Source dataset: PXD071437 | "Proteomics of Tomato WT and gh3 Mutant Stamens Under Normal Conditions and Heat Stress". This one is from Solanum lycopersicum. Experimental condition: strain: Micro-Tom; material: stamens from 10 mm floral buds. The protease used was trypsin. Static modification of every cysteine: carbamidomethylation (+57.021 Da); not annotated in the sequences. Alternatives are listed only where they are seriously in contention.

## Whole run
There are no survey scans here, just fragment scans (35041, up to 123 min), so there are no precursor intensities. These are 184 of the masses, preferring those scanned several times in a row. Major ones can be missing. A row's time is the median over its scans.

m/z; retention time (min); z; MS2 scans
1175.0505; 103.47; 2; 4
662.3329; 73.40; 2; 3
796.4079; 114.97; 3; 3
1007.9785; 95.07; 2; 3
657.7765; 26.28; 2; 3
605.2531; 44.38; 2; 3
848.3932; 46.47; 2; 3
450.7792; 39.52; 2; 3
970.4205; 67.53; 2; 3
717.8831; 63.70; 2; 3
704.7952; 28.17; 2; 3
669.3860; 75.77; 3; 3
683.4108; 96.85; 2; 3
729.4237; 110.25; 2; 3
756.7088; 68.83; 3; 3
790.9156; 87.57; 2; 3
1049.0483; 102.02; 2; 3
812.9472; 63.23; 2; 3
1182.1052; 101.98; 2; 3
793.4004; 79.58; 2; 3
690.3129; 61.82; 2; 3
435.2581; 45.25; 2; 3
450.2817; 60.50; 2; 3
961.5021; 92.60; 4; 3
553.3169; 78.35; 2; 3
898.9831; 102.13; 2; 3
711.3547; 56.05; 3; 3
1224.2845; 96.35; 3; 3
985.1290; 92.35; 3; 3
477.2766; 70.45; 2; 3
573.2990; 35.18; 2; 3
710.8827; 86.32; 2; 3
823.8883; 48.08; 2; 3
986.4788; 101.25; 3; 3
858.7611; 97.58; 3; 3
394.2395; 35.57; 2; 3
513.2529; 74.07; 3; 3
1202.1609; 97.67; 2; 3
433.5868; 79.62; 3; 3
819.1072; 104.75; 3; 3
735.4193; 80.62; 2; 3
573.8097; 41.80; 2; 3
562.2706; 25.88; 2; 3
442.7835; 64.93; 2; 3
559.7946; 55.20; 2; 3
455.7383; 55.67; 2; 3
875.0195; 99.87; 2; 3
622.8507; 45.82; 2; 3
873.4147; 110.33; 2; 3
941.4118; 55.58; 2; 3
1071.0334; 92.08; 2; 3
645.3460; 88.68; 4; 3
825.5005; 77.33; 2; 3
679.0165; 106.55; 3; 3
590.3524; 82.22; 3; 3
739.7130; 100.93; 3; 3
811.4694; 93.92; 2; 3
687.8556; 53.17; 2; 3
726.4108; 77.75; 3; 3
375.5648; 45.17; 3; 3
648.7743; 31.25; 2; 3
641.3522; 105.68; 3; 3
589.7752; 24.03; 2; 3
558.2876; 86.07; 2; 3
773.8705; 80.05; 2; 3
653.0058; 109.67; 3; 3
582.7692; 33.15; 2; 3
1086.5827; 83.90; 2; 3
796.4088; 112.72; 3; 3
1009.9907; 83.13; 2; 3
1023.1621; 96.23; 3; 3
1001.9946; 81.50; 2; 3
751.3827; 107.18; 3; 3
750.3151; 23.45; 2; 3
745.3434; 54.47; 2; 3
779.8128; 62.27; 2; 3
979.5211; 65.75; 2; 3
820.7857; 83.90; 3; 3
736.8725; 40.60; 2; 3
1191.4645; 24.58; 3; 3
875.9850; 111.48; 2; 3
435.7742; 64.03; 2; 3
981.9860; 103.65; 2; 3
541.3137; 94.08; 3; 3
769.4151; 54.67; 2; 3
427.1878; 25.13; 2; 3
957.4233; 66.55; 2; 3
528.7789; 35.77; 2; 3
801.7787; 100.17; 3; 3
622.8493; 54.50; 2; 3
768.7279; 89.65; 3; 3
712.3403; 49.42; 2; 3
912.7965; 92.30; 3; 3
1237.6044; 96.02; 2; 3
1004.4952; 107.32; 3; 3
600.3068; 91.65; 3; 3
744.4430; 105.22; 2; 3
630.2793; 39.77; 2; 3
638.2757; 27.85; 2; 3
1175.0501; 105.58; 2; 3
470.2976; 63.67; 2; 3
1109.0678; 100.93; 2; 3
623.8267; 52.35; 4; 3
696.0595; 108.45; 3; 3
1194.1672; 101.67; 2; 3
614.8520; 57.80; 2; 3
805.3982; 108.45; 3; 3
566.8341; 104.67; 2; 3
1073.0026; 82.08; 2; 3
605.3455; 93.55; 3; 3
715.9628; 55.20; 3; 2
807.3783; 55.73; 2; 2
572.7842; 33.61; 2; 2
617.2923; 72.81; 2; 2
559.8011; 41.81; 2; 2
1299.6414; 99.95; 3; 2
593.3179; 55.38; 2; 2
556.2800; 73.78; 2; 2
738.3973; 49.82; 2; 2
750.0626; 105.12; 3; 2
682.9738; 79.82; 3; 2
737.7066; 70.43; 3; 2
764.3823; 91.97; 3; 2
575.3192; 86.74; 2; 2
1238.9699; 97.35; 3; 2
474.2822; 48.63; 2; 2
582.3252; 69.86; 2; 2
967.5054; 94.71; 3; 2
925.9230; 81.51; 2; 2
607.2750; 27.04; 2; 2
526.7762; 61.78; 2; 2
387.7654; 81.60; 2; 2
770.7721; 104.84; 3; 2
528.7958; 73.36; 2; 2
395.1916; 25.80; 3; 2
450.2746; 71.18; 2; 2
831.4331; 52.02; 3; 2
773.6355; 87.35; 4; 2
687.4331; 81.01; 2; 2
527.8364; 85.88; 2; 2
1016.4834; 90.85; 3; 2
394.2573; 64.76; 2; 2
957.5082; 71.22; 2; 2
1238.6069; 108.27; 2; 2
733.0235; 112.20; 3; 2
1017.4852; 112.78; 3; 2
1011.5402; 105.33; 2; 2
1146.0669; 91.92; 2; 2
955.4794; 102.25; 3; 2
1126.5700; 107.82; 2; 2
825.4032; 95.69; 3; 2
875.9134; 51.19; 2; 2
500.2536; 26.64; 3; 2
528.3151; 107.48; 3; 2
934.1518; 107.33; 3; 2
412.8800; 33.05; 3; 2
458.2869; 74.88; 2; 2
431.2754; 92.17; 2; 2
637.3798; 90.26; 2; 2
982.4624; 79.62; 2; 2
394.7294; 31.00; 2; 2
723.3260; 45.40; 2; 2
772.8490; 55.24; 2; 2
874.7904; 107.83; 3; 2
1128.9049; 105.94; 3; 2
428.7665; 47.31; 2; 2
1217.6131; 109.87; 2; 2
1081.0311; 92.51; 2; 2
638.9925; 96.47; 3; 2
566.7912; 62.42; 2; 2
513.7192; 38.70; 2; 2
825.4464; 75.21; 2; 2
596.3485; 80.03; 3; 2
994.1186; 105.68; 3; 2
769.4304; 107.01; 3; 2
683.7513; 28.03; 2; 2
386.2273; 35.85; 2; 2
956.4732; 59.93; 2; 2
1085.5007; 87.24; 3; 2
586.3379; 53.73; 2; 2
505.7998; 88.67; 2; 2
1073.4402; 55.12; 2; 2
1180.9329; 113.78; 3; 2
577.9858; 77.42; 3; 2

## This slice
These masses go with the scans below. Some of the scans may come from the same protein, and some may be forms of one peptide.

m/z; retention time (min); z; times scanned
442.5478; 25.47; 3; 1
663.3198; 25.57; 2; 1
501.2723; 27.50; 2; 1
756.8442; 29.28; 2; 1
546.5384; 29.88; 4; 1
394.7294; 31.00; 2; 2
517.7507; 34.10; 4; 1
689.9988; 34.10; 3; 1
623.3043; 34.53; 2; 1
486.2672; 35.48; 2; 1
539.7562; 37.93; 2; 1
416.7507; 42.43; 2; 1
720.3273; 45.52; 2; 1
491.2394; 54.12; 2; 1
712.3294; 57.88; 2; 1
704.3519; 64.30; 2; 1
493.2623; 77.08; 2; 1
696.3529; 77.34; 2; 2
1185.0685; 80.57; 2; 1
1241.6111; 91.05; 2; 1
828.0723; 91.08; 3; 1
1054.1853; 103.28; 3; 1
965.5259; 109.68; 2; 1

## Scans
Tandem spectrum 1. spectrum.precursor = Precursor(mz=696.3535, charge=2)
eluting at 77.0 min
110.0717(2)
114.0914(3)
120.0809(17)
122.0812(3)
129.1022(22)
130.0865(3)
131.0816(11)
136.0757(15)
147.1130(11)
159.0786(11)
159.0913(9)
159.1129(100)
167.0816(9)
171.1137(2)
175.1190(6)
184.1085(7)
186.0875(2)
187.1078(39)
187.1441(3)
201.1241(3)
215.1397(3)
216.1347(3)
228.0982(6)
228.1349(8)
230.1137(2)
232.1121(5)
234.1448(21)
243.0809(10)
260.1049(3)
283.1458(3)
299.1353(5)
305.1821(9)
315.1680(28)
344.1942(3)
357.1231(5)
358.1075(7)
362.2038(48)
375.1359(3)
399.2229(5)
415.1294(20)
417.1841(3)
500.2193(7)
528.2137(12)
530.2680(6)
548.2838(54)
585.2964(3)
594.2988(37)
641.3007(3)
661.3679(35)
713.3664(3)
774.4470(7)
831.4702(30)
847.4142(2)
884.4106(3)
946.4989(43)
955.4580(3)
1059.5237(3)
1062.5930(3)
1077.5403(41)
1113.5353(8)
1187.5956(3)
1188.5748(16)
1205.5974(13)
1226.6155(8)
Peak identities:
147.1130 y1
234.1448 y2
305.1821 y3
362.2038 y4
548.2838 y5
661.3679 y6
774.4470 y7
831.4702 y8
946.4989 y9
1077.5403 y10
1205.5974 y11
187.1078 b2
315.1680 b3
129.1022 y1-18
130.0865 y1-17
216.1347 y2-18
344.1942 y4-18
530.2680 y5-18
1059.5237 y10-18
1187.5956 y11-18
1188.5748 y11-17
594.2988 y11-18^2
159.1129 a2
171.1137 int GL
228.1349 int VQ
232.1121 int QM-28
260.1049 int QM
375.1359 int QMD
399.2229 int DGLL
159.0913 immonium W
Rank 1: SVQMDGLLWGASK
Certainty: 99%
Alternatives: none in contention

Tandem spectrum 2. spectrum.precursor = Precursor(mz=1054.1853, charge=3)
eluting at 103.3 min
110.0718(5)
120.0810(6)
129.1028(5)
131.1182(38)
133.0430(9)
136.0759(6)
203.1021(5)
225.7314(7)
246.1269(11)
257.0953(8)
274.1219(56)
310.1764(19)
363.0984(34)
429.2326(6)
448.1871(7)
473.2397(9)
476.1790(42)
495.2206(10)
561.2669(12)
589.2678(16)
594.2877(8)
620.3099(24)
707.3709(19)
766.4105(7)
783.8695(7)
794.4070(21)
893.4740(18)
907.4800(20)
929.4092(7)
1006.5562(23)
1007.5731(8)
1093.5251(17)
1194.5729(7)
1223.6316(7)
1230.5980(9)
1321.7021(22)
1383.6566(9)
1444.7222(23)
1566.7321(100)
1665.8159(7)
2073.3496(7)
Peak identities:
310.1764 y2
473.2397 y3
620.3099 y4
1093.5251 y9
1194.5729 y10
1566.7321 y14
783.8695 y14^2
1665.8159 y15
274.1219 b2
476.1790 b4
589.2678 b5
129.1028 y1-18
246.1269 a2
448.1871 a4
561.2669 a5
203.1021 int TT
363.0984 int CSD
429.2326 int SDIL
495.2206 int IDEH
110.0718 immonium H
120.0810 immonium F
133.0430 immonium C(cam)
136.0759 immonium Y
Rank 1: ICSDILSVIDEHLVPSSTTGESTVFYYK
Certainty: 90%
Alternatives: none in contention

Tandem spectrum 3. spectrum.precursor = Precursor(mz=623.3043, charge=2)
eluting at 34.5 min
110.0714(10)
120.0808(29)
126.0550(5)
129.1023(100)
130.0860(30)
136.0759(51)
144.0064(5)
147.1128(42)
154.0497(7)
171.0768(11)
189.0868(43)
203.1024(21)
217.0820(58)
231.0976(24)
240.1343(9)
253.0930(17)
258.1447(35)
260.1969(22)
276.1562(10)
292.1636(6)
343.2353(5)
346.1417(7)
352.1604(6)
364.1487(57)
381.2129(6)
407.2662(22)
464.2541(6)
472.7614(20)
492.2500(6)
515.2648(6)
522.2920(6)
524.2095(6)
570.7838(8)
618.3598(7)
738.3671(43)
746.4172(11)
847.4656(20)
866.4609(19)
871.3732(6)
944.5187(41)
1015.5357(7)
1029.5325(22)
Peak identities:
147.1128 y1
276.1562 y2
522.2920 y4
738.3671 y6
866.4609 y7
1029.5325 y8
515.2648 y8^2
217.0820 b2
129.1023 y1-18
130.0860 y1-17
258.1447 y2-18
570.7838 y9-18^2
189.0868 a2
292.1636 int YK
346.1417 int DTF-18
364.1487 int DTF
120.0808 immonium F
136.0759 immonium Y
Rank 1: SEYKDTFVEK
Certainty: 99%
Alternatives: none in contention

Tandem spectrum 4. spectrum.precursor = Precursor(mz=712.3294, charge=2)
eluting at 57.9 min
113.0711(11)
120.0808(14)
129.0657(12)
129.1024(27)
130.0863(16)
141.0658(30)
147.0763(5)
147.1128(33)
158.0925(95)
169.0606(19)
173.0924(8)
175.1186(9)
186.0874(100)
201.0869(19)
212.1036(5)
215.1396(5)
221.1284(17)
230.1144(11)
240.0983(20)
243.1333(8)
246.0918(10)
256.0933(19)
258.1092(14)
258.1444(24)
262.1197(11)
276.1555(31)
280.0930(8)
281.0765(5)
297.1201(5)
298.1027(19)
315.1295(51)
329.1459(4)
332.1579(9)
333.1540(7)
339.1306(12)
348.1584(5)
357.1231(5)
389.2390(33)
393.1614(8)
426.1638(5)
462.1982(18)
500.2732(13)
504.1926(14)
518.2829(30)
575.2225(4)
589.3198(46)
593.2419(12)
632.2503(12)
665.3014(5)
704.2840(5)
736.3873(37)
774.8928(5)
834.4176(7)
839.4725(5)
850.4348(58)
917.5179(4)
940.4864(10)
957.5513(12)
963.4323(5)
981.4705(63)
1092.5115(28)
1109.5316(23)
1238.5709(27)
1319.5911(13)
Peak identities:
147.1128 y1
276.1555 y2
389.2390 y3
518.2829 y4
589.3198 y5
736.3873 y6
850.4348 y7
981.4705 y8
1109.5316 y9
1238.5709 y10
186.0874 b2
315.1295 b3
129.1024 y1-18
130.0863 y1-17
258.1444 y2-18
500.2732 y4-18
1092.5115 y9-17
169.0606 b2-17
297.1201 b3-18
298.1027 b3-17
426.1638 b4-17
158.0925 a2
173.0924 int AE-28
201.0869 int AE
215.1396 int EI-28
230.1144 int EQ-28
240.0983 int EQ-18
243.1333 int EI
246.0918 int MN
258.1092 int EQ
262.1197 int NF
329.1459 int AEQ
333.1540 int NFA
348.1584 int FAE
393.1614 int MNF
462.1982 int NFAE
120.0808 immonium F
Rank 1: NAEQMNFAEIEK
Certainty: 99%
Alternatives: none in contention

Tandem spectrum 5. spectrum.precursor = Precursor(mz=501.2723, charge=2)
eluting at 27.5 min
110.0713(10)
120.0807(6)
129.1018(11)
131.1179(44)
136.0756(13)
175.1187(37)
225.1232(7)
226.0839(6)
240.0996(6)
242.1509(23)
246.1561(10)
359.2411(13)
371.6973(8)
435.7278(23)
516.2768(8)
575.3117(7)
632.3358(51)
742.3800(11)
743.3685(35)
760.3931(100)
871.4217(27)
Peak identities:
175.1187 y1
246.1561 y2
359.2411 y3
575.3117 y5
632.3358 y6
760.3931 y7
242.1509 b2
742.3800 y7-18
743.3685 y7-17
371.6973 y7-18^2
871.4217 y8-17
435.7278 y8-18^2
225.1232 b2-17
Rank 1: LQQGSELAR
Certainty: 99%
Alternatives: none in contention

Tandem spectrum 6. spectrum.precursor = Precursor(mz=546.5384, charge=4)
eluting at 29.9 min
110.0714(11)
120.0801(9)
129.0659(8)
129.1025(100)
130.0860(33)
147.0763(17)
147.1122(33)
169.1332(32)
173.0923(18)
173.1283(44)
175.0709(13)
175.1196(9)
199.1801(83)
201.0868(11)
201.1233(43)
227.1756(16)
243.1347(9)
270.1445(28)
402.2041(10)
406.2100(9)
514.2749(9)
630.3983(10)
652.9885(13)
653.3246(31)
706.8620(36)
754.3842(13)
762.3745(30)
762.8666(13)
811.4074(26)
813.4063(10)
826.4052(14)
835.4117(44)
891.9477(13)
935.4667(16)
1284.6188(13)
Peak identities:
147.1122 y1
754.3842 y6
811.4074 y7
406.2100 y7^2
1284.6188 y11
706.8620 y12^2
835.4117 y14^2
891.9477 y15^2
935.4667 y16^2
652.9885 y17^3
227.1756 b2
129.1025 y1-18
130.0860 y1-17
762.3745 y13-17^2
826.4052 y14-18^2
199.1801 a2
147.0763 int SS-28
173.1283 int LS-28
175.0709 int SS
201.1233 int LS
243.1347 int IE
110.0714 immonium H
Rank 1: ILSSIEQKEESKGHEQNVK
Certainty: 99%
Alternatives: none in contention

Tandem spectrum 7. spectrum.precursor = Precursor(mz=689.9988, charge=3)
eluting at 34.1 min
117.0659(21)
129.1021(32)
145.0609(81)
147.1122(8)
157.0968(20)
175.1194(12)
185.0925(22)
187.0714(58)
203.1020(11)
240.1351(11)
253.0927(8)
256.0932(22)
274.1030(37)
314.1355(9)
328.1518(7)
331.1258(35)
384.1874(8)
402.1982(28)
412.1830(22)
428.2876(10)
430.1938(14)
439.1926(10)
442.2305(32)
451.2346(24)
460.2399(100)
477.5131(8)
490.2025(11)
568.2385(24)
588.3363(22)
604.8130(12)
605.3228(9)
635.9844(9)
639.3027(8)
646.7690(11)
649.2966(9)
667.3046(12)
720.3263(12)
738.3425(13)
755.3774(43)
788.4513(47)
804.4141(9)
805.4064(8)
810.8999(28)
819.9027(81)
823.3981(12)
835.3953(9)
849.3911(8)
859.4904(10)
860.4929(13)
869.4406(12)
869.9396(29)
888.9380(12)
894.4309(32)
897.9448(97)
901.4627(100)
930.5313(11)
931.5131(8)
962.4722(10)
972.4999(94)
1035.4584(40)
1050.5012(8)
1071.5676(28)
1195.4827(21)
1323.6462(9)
Peak identities:
147.1122 y1
460.2399 y4
588.3363 y5
804.4141 y7
901.4627 y8
451.2346 y8^2
972.4999 y9
1071.5676 y10
604.8130 y11^2
1323.6462 y12
755.3774 y14^2
819.9027 y15^2
869.4406 y16^2
897.9448 y17^2
962.4722 y18^2
145.0609 b2
274.1030 b3
331.1258 b4
430.1938 b5
129.1021 y1-18
442.2305 y4-18
810.8999 y15-18^2
888.9380 y17-18^2
256.0932 b3-18
412.1830 b5-18
667.3046 b14-18^2
117.0659 a2
402.1982 a5
157.0968 int GV
185.0925 int PS
187.0714 int GE
253.0927 int DH
314.1355 int PSE
439.1926 int SVDH
Rank 1: SGEGVESVDHVAPSEKPSEK
Certainty: 99%
Alternatives: none in contention

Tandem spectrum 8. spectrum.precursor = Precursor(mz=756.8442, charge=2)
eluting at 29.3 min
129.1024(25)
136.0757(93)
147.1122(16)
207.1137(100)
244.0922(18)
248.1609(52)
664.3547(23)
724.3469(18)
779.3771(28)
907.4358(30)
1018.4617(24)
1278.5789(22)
Peak identities:
147.1122 y1
248.1609 y2
664.3547 y6
779.3771 y7
907.4358 y8
1278.5789 y11
129.1024 y1-18
1018.4617 y9-17
207.1137 a2
244.0922 int NE
136.0757 immonium Y
Rank 1: AYNEQQDSSLETK
Certainty: 99%
Alternatives: none in contention

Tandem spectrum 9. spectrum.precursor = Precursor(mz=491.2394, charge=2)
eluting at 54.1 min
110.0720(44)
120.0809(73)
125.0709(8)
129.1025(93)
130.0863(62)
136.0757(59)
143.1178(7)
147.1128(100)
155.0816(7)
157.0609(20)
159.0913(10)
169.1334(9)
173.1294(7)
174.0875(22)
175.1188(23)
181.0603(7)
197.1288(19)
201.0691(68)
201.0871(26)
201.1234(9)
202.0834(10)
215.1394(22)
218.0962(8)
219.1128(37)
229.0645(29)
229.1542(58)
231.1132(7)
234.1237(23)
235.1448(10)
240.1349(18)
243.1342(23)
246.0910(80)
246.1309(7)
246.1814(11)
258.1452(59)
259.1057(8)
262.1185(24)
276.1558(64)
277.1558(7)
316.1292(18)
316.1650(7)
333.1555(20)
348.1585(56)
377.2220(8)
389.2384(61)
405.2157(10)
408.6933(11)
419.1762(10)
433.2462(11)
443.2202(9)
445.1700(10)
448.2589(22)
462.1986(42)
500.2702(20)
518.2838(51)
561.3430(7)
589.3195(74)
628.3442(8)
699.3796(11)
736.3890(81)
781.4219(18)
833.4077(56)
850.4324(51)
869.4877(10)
Compared with scan 4, this peptide measures about 442.18 Da lighter. Shared peaks include that scan's y1, y2, y3, y4, y5, y6 and y7.
Peak identities:
147.1128 y1
276.1558 y2
389.2384 y3
518.2838 y4
589.3195 y5
736.3890 y6
850.4324 y7
246.0910 b2
129.1025 y1-18
130.0863 y1-17
258.1452 y2-18
500.2702 y4-18
833.4077 y7-17
229.0645 b2-17
218.0962 a2
201.0871 int AE
215.1394 int EI-28
219.1128 int FA
234.1237 int NF-28
243.1342 int EI
262.1185 int NF
333.1555 int NFA
348.1585 int FAE
462.1986 int NFAE
120.0809 immonium F
Rank 1: MNFAEIEK
Certainty: 99%
Alternatives: none in contention

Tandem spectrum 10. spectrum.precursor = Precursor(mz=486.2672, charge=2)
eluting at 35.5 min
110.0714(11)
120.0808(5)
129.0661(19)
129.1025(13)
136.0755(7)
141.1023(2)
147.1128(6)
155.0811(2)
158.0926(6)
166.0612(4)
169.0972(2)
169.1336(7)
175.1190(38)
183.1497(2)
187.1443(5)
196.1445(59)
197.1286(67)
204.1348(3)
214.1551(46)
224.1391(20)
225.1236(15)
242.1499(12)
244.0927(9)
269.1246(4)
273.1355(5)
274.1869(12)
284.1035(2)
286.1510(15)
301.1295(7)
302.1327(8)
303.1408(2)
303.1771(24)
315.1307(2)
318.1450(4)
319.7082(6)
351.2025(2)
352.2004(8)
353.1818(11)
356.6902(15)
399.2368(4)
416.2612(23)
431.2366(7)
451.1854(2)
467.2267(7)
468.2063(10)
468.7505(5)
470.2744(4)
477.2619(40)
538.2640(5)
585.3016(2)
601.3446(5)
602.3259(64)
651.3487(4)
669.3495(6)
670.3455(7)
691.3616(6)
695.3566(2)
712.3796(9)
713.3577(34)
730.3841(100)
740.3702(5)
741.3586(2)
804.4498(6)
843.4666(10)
Peak identities:
175.1190 y1
303.1771 y2
416.2612 y3
602.3259 y5
730.3841 y6
843.4666 y7
242.1499 b2
669.3495 b6
158.0926 y1-17
286.1510 y2-17
399.2368 y3-17
470.2744 y4-17
585.3016 y5-17
712.3796 y6-18
713.3577 y6-17
356.6902 y6-18^2
224.1391 b2-18
225.1236 b2-17
352.2004 b3-18
353.1818 b3-17
467.2267 b4-18
468.2063 b4-17
538.2640 b5-18
651.3487 b6-18
214.1551 a2
477.2619 precursor-18^2
244.0927 int QD
315.1307 int QDA
Rank 1: QIQDALQR
Certainty: 90%
Alternatives: none in contention

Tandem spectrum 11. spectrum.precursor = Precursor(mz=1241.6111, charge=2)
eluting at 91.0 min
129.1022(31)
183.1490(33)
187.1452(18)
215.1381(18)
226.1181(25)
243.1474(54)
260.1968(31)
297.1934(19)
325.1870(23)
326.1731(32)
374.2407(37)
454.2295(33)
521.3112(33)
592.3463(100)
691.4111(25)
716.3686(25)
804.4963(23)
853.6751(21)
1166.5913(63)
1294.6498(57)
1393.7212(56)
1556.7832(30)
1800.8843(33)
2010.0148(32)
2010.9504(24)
Peak identities:
260.1968 y2
374.2407 y3
521.3112 y4
592.3463 y5
691.4111 y6
804.4963 y7
1166.5913 y10
1294.6498 y11
1393.7212 y12
1556.7832 y13
2010.0148 y17
215.1381 b2
326.1731 b3-18
187.1452 a2
243.1474 int NK
325.1870 int PIN
454.2295 int EPIN
Rank 1: LTEEPINEYVQSCDIVAFNKI
Certainty: 99%
Alternatives: none in contention

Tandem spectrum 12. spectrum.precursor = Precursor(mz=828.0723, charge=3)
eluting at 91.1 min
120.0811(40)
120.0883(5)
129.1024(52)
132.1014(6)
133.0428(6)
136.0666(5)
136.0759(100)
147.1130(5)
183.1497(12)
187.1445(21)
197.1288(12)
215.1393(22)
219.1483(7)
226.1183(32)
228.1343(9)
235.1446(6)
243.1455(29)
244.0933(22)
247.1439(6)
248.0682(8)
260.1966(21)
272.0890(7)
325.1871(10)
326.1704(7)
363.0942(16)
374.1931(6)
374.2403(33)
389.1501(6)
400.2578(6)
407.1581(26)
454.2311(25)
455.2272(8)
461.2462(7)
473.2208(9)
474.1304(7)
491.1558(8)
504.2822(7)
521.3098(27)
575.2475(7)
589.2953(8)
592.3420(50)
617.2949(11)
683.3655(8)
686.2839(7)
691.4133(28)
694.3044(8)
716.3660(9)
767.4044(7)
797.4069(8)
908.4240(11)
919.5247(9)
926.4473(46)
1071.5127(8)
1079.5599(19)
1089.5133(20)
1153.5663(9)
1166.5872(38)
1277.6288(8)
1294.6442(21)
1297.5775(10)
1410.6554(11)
The same neutral mass as scan 11, in a different charge state and at about the same time. Recurring here: scan 11's b2, y2, y3, y4, y5, y6, y10 and y11.
Peak identities:
132.1014 y1
260.1966 y2
374.2403 y3
521.3098 y4
592.3420 y5
691.4133 y6
919.5247 y8
1079.5599 y9
1166.5872 y10
1294.6442 y11
215.1393 b2
473.2208 b4
683.3655 b6
797.4069 b7
926.4473 b8
1089.5133 b9
504.2822 y4-17
1277.6288 y11-17
197.1288 b2-18
326.1704 b3-18
908.4240 b8-18
1071.5127 b9-18
187.1445 a2
228.1343 int IN
243.1455 int NK
244.0933 int NE
248.0682 int SC
325.1871 int PIN
363.0942 int SCD
389.1501 int CDI
407.1581 int NEY
454.2311 int EPIN
491.1558 int QSCD
617.2949 int PINEY
716.3660 int PINEYV
120.0811 immonium F
133.0428 immonium C(cam)
136.0759 immonium Y
Rank 1: LTEEPINEYVQSCDIVAFNKI
Certainty: 90%
Alternatives: none in contention

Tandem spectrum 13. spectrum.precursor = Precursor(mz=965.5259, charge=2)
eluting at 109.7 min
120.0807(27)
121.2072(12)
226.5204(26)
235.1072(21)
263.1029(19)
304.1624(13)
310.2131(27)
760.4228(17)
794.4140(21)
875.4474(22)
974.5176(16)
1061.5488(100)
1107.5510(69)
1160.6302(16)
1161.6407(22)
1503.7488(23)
Peak identities:
304.1624 y2
760.4228 y6
875.4474 y7
974.5176 y8
1061.5488 y9
1503.7488 y13
310.2131 b3-18
Rank 1: LTIVDDLVSVDTLIEER
Certainty: 90%
Alternatives: none in contention

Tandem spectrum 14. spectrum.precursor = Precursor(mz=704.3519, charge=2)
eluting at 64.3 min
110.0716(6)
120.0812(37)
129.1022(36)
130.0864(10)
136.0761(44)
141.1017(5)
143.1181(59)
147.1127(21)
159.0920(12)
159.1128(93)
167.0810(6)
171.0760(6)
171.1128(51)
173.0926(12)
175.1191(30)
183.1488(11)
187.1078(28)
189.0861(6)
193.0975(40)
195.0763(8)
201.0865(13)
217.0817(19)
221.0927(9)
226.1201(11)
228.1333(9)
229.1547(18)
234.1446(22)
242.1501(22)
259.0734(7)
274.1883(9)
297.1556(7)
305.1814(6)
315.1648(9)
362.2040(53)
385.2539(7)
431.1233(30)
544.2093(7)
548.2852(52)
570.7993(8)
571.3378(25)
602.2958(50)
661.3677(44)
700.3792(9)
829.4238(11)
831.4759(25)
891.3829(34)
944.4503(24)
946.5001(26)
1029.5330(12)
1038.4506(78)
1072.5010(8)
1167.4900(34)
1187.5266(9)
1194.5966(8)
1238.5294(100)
Compared with scan 1, the neutral mass is about 16.00 Da heavier. Recurring here: scan 1's y1, y2, y3, y4, y5, y6, y8 and y9.
Peak identities:
147.1127 y1
234.1446 y2
305.1814 y3
362.2040 y4
548.2852 y5
661.3677 y6
831.4759 y8
946.5001 y9
187.1078 b2
315.1648 b3
129.1022 y1-18
130.0864 y1-17
1029.5330 y10-64
602.2958 y11-18^2
297.1556 b3-18
159.1128 a2
159.0920 immonium W
Rank 1: SVQM[+15.9949]DGLLWGASK
Certainty: 99%
Alternatives: none in contention

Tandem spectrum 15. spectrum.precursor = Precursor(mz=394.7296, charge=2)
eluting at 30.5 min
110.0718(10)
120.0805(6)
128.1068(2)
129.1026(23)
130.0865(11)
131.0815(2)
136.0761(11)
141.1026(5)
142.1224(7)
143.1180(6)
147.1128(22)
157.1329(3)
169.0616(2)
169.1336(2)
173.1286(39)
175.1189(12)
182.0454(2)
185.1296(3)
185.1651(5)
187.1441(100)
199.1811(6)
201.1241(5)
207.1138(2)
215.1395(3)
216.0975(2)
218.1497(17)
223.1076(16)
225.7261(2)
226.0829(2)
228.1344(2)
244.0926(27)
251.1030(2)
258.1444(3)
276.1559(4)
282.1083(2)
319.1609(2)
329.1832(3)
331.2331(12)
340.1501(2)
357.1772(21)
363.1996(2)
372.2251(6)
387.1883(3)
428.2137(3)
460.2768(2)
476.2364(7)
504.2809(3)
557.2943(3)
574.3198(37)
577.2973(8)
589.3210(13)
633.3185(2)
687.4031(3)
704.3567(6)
Peak identities:
147.1128 y1
218.1497 y2
331.2331 y3
460.2768 y4
574.3198 y5
687.4031 y6
215.1395 b2
329.1832 b3
129.1026 y1-18
130.0865 y1-17
201.1241 y2-17
557.2943 y5-17
187.1441 a2
157.1329 int LA-28
185.1296 int LA
216.0975 int NE-28
226.0829 int NE-18
228.1344 int IN
244.0926 int NE
357.1772 int INE
428.2137 int NELA
Rank 1: TINELAK
Certainty: 99%
Alternatives: none in contention
Apparently also in the isolation window: LISYAEGKGDK (3+), giving y3 319.1609, y5 504.2809, y6 633.3185, y7 704.3567

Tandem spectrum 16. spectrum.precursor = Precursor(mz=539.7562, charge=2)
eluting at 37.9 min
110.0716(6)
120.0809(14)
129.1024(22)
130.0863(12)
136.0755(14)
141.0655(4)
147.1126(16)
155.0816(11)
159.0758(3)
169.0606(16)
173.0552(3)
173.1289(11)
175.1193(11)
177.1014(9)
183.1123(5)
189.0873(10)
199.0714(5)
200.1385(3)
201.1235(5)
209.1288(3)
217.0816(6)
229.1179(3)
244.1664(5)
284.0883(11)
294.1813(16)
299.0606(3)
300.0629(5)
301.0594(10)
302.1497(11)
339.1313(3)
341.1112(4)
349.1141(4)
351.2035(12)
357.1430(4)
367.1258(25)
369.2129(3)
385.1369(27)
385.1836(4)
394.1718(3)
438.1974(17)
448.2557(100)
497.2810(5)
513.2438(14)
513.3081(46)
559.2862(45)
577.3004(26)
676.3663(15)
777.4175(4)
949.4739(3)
Peak identities:
147.1126 y1
294.1813 y2
351.2035 y3
448.2557 y4
577.3004 y5
676.3663 y6
777.4175 y7
949.4739 y9
129.1024 y1-18
130.0863 y1-17
559.2862 y5-18
169.0606 b2-18
284.0883 b3-18
385.1369 b4-18
159.0758 a2
155.0816 int PG
173.0552 int GD
173.1289 int TV-28
183.1123 int TV-18
189.0873 int DT-28
199.0714 int DT-18
201.1235 int TV
217.0816 int DT
229.1179 int VE
302.1497 int PGF
120.0809 immonium F
Rank 1: EGDTVEPGFK
Certainty: 99%
Alternatives: none in contention

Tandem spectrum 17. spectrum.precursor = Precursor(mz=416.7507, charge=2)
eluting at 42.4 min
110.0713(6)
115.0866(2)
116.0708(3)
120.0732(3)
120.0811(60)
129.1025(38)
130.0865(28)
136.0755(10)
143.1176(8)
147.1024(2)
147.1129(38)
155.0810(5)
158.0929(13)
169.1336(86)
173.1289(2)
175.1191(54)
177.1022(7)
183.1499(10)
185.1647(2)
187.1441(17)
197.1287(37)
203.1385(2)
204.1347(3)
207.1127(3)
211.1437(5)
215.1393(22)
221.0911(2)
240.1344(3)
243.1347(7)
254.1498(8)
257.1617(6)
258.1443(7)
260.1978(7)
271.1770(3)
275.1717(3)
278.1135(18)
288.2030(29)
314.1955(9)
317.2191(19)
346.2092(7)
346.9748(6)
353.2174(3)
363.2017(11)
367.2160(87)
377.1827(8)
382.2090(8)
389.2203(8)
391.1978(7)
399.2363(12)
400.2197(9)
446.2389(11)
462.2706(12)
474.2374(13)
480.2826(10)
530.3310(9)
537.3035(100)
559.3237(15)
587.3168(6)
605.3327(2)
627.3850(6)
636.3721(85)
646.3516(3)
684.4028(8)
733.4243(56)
Peak identities:
147.1129 y1
260.1978 y2
317.2191 y3
480.2826 y4
537.3035 y5
636.3721 y6
733.4243 y7
367.2160 y7^2
197.1287 b2
353.2174 b4
129.1025 y1-18
130.0865 y1-17
462.2706 y4-18
169.1336 a2
221.0911 int GY
254.1498 int PVG
278.1135 int GYG
377.1827 int VGYG
391.1978 int GYGI
474.2374 int PVGYG
587.3168 int PVGYGI
136.0755 immonium Y
Rank 1: VPVGYGIK
Certainty: 99%
Alternatives: none in contention

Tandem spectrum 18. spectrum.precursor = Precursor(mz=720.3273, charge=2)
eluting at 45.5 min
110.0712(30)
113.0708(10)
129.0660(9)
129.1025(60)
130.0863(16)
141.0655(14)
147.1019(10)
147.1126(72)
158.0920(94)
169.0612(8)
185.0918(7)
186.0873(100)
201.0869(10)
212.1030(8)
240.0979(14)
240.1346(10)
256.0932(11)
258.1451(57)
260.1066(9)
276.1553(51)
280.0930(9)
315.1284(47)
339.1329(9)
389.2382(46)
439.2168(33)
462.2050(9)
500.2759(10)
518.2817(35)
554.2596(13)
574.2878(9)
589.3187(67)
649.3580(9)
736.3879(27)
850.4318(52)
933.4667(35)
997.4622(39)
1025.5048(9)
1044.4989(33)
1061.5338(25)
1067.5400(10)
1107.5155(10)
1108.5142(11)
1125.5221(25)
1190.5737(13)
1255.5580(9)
Against scan 4, this peptide measures about 16.00 Da heavier. Recurring here: scan 4's b3, y1, y2, y3, y4, y5, y6 and y7. Shifted by that mass: scan 4's y8 to 997.4622, y9 to 1125.5221.
Peak identities:
147.1126 y1
276.1553 y2
389.2382 y3
518.2817 y4
589.3187 y5
736.3879 y6
850.4318 y7
997.4622 y8
1125.5221 y9
186.0873 b2
315.1284 b3
129.1025 y1-18
130.0863 y1-17
258.1451 y2-18
500.2759 y4-18
933.4667 y8-64
1107.5155 y9-18
554.2596 y9-18^2
1190.5737 y10-64
169.0612 b2-17
158.0920 a2
201.0869 int AE
1108.5142 y9-18 M+1
Rank 1: NAEQM[+15.9949]NFAEIEK
Certainty: 99%
Alternatives: none in contention

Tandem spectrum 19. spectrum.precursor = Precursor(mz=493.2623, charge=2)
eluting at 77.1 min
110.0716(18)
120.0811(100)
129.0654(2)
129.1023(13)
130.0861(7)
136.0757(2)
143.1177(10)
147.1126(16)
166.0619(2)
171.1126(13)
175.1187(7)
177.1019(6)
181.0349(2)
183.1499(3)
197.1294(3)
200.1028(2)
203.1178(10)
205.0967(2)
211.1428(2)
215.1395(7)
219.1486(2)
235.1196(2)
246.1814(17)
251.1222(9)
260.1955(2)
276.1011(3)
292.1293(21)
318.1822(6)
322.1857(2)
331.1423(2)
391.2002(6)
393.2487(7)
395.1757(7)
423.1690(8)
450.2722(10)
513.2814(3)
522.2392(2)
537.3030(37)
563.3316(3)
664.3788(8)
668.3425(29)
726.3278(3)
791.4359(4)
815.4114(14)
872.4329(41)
Peak identities:
147.1126 y1
246.1814 y2
393.2487 y3
450.2722 y4
537.3030 y5
668.3425 y6
815.4114 y7
872.4329 y8
171.1126 b2
318.1822 b3
129.1023 y1-18
130.0861 y1-17
143.1177 a2
177.1019 int GF-28
205.0967 int GF
276.1011 int MSG
292.1293 int SGF
391.2002 int SGFV
423.1690 int GFMS
120.0811 immonium F
Rank 1: LGFMSGFVK
Certainty: 99%
Alternatives: none in contention

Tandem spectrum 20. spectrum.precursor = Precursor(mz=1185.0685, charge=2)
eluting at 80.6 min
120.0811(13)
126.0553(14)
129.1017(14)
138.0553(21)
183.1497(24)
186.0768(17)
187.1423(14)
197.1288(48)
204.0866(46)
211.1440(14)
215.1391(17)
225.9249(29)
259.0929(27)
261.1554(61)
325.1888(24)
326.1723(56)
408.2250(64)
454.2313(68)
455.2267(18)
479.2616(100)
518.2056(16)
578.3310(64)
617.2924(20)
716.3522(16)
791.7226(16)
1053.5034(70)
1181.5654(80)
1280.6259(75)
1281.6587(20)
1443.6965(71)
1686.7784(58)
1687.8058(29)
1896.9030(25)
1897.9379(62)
Relative to scan 12, this peptide measures about 113.07 Da lighter. Shared peaks include scan 12's b2. Shifted by that mass: scan 12's y5 to 479.2616 (y4 here), y6 to 578.3310 (y5 here), y10 to 1053.5034 (y9 here), y11 to 1181.5654 (y10 here).
Peak identities:
261.1554 y2
408.2250 y3
479.2616 y4
578.3310 y5
1053.5034 y9
1181.5654 y10
1280.6259 y11
1443.6965 y12
1686.7784 y14
1896.9030 y16
215.1391 b2
129.1017 y1-18
197.1288 b2-18
326.1723 b3-18
187.1423 a2
183.1497 int PI-28
211.1440 int PI
259.0929 int EE
325.1888 int PIN
454.2313 int EPIN
617.2924 int PINEY
120.0811 immonium F
Rank 1: LTEEPINEYVQSCDIVAFNK
Certainty: 99%
Alternatives: none in contention

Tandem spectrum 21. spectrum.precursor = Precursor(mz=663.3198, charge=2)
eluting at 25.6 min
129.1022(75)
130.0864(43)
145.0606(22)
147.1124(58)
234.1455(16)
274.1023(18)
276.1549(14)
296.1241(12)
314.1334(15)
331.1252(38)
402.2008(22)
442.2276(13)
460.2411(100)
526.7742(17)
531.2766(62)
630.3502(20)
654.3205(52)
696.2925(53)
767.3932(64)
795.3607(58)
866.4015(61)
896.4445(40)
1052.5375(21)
Peak identities:
147.1124 y1
276.1549 y2
460.2411 y4
531.2766 y5
630.3502 y6
896.4445 y8
1052.5375 y10
526.7742 y10^2
145.0606 b2
274.1023 b3
331.1252 b4
696.2925 b7
795.3607 b8
866.4015 b9
129.1022 y1-18
130.0864 y1-17
442.2276 y4-18
654.3205 precursor-18^2
296.1241 int PSE-18
314.1334 int PSE
Rank 1: SGEGVEHVAPSEK
Certainty: 99%
Alternatives: none in contention

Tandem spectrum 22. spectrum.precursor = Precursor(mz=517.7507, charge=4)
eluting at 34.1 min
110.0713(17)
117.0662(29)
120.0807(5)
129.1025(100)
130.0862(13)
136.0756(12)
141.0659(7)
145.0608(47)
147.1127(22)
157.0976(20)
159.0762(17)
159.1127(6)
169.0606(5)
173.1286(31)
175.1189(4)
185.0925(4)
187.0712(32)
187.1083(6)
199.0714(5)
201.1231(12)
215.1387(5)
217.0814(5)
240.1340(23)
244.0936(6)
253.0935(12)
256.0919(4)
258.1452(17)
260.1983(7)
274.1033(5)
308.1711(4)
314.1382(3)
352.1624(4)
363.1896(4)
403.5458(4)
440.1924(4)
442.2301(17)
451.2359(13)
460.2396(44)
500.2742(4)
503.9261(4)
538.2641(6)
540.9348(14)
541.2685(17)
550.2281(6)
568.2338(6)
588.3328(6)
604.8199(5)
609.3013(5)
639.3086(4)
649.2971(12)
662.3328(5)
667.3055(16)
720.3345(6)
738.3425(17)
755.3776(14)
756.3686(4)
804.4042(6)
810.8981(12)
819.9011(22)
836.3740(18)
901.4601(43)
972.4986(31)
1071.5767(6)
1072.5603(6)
The same neutral mass as scan 7, in a different charge state and at about the same time. Shared peaks include that scan's y7, y8, y8^2, y9, y10, y11^2, y14^2 and y15^2.
Peak identities:
147.1127 y1
363.1896 y3
460.2396 y4
588.3328 y5
804.4042 y7
901.4601 y8
451.2359 y8^2
972.4986 y9
1071.5767 y10
604.8199 y11^2
403.5458 y11^3
662.3328 y12^2
755.3776 y14^2
503.9261 y14^3
819.9011 y15^2
145.0608 b2
274.1033 b3
129.1025 y1-18
130.0862 y1-17
258.1452 y2-18
442.2301 y4-18
810.8981 y15-18^2
256.0919 b3-18
667.3055 b14-18^2
117.0662 a2
157.0976 int GV
159.0762 int GE-28
159.1127 int SV-28
169.0606 int GE-18
185.0925 int PS
187.0712 int GE
187.1083 int SV
199.0714 int ES-18
217.0814 int ES
244.0936 int GEG
253.0935 int DH
308.1711 int HVA
352.1624 int VDH
110.0713 immonium H
Rank 1: SGEGVESVDHVAPSEKPSEK
Certainty: 99%
Alternatives: none in contention

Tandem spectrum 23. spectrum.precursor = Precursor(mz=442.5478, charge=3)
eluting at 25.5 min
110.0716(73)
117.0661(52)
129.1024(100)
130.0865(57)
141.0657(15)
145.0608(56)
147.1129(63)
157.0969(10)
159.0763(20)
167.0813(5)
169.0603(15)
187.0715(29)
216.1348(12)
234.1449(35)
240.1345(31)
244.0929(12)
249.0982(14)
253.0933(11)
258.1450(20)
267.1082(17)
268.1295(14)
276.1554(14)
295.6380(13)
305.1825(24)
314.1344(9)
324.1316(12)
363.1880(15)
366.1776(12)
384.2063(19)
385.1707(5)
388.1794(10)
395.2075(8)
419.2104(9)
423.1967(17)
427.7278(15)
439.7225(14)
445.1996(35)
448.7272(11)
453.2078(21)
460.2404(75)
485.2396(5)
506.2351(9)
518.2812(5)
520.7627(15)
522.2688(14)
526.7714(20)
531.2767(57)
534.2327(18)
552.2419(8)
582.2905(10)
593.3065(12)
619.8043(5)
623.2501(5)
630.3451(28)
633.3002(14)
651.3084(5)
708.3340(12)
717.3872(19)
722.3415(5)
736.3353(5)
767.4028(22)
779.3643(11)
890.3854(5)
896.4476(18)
The same neutral mass as scan 21, at another charge and at about the same time. Shared peaks include that scan's b2, y1, y2, y4, y5, y6, y8 and y10^2.
Peak identities:
147.1129 y1
276.1554 y2
363.1880 y3
460.2404 y4
531.2767 y5
630.3451 y6
767.4028 y7
384.2063 y7^2
896.4476 y8
448.7272 y8^2
526.7714 y10^2
619.8043 y12^2
145.0608 b2
129.1024 y1-18
130.0865 y1-17
258.1450 y2-18
439.7225 y8-18^2
582.2905 y11-18^2
117.0661 a2
157.0969 int GV
159.0763 int GE-28
169.0603 int GE-18
187.0715 int GE
244.0929 int GEG
249.0982 int EH-18
267.1082 int EH
314.1344 int PSE
366.1776 int VEH
385.1707 int APSE
423.1967 int GVEH
110.0716 immonium H
Rank 1: SGEGVEHVAPSEK
Certainty: 99%
Alternatives: none in contention

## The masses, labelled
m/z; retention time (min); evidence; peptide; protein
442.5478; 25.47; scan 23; SGEGVEHVAPSEK; a variant or close relative of alpha-kGDH
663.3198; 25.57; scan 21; SGEGVEHVAPSEK; a variant or close relative of alpha-kGDH
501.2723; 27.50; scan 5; LQQGSELAR; BRO1 domain-containing protein (A0A3Q7GAU5)
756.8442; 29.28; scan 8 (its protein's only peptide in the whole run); AYNEQQDSSLETK; MSP domain-containing protein (A0A3Q7IDY6) (rests on one peptide)
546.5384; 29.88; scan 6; ILSSIEQKEESKGHEQNVK; TFT7
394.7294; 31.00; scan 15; TINELAK; alpha-kGDH
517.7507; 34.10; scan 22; SGEGVESVDHVAPSEKPSEK; alpha-kGDH
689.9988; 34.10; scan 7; SGEGVESVDHVAPSEKPSEK; alpha-kGDH
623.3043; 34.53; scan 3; SEYKDTFVEK; alpha-kGDH
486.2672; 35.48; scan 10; QIQDALQR; -
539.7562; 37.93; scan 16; EGDTVEPGFK; alpha-kGDH
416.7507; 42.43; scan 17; VPVGYGIK; Translation elongation factor EF1B beta/delta subunit guanine nucleotide exchange domain-containing protein (A0A3Q7JQE3)
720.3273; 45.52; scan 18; NAEQM[+15.9949]NFAEIEK; a variant or close relative of alpha-kGDH
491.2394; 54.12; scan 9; MNFAEIEK; alpha-kGDH
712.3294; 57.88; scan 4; NAEQMNFAEIEK; a variant or close relative of alpha-kGDH
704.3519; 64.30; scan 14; SVQM[+15.9949]DGLLWGASK; Translation elongation factor EF1B beta/delta subunit guanine nucleotide exchange domain-containing protein (A0A3Q7JQE3)
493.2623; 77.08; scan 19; LGFMSGFVK; a variant or close relative of alpha-kGDH
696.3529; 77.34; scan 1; SVQMDGLLWGASK; Translation elongation factor EF1B beta/delta subunit guanine nucleotide exchange domain-containing protein (A0A3Q7JQE3)
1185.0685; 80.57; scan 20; LTEEPINEYVQSCDIVAFNK; Translation elongation factor EF1B beta/delta subunit guanine nucleotide exchange domain-containing protein (A0A3Q7JQE3)
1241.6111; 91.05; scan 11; LTEEPINEYVQSCDIVAFNKI; Translation elongation factor EF1B beta/delta subunit guanine nucleotide exchange domain-containing protein (A0A3Q7JQE3)
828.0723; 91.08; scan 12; LTEEPINEYVQSCDIVAFNKI; Translation elongation factor EF1B beta/delta subunit guanine nucleotide exchange domain-containing protein (A0A3Q7JQE3)
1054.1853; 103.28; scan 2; ICSDILSVIDEHLVPSSTTGESTVFYYK; TFT7
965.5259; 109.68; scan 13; LTIVDDLVSVDTLIEER; Translation elongation factor EF1B beta/delta subunit guanine nucleotide exchange domain-containing protein (A0A3Q7JQE3)

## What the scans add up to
- Scans 1, 11, 12, 13, 14, 17 and 20: 5 peptides of Translation elongation factor EF1B beta/delta subunit guanine nucleotide exchange domain-containing protein (A0A3Q7JQE3). These scans cover residues 163-175, 177-184 and 190-227 of its 227 residues.
- Scans 2 and 6: 2 peptides of 14-3-3 protein 7 (TFT7, P93212). These scans cover residues 63-81 and 97-124 of its 252 residues.
- Scans 3, 4, 7, 9, 15, 16, 18, 19, 21, 22 and 23: 8 peptides of dihydrolipoyllysine-residue succinyltransferase (alpha-kGDH, A0A3Q7J1A5) or of its close relatives.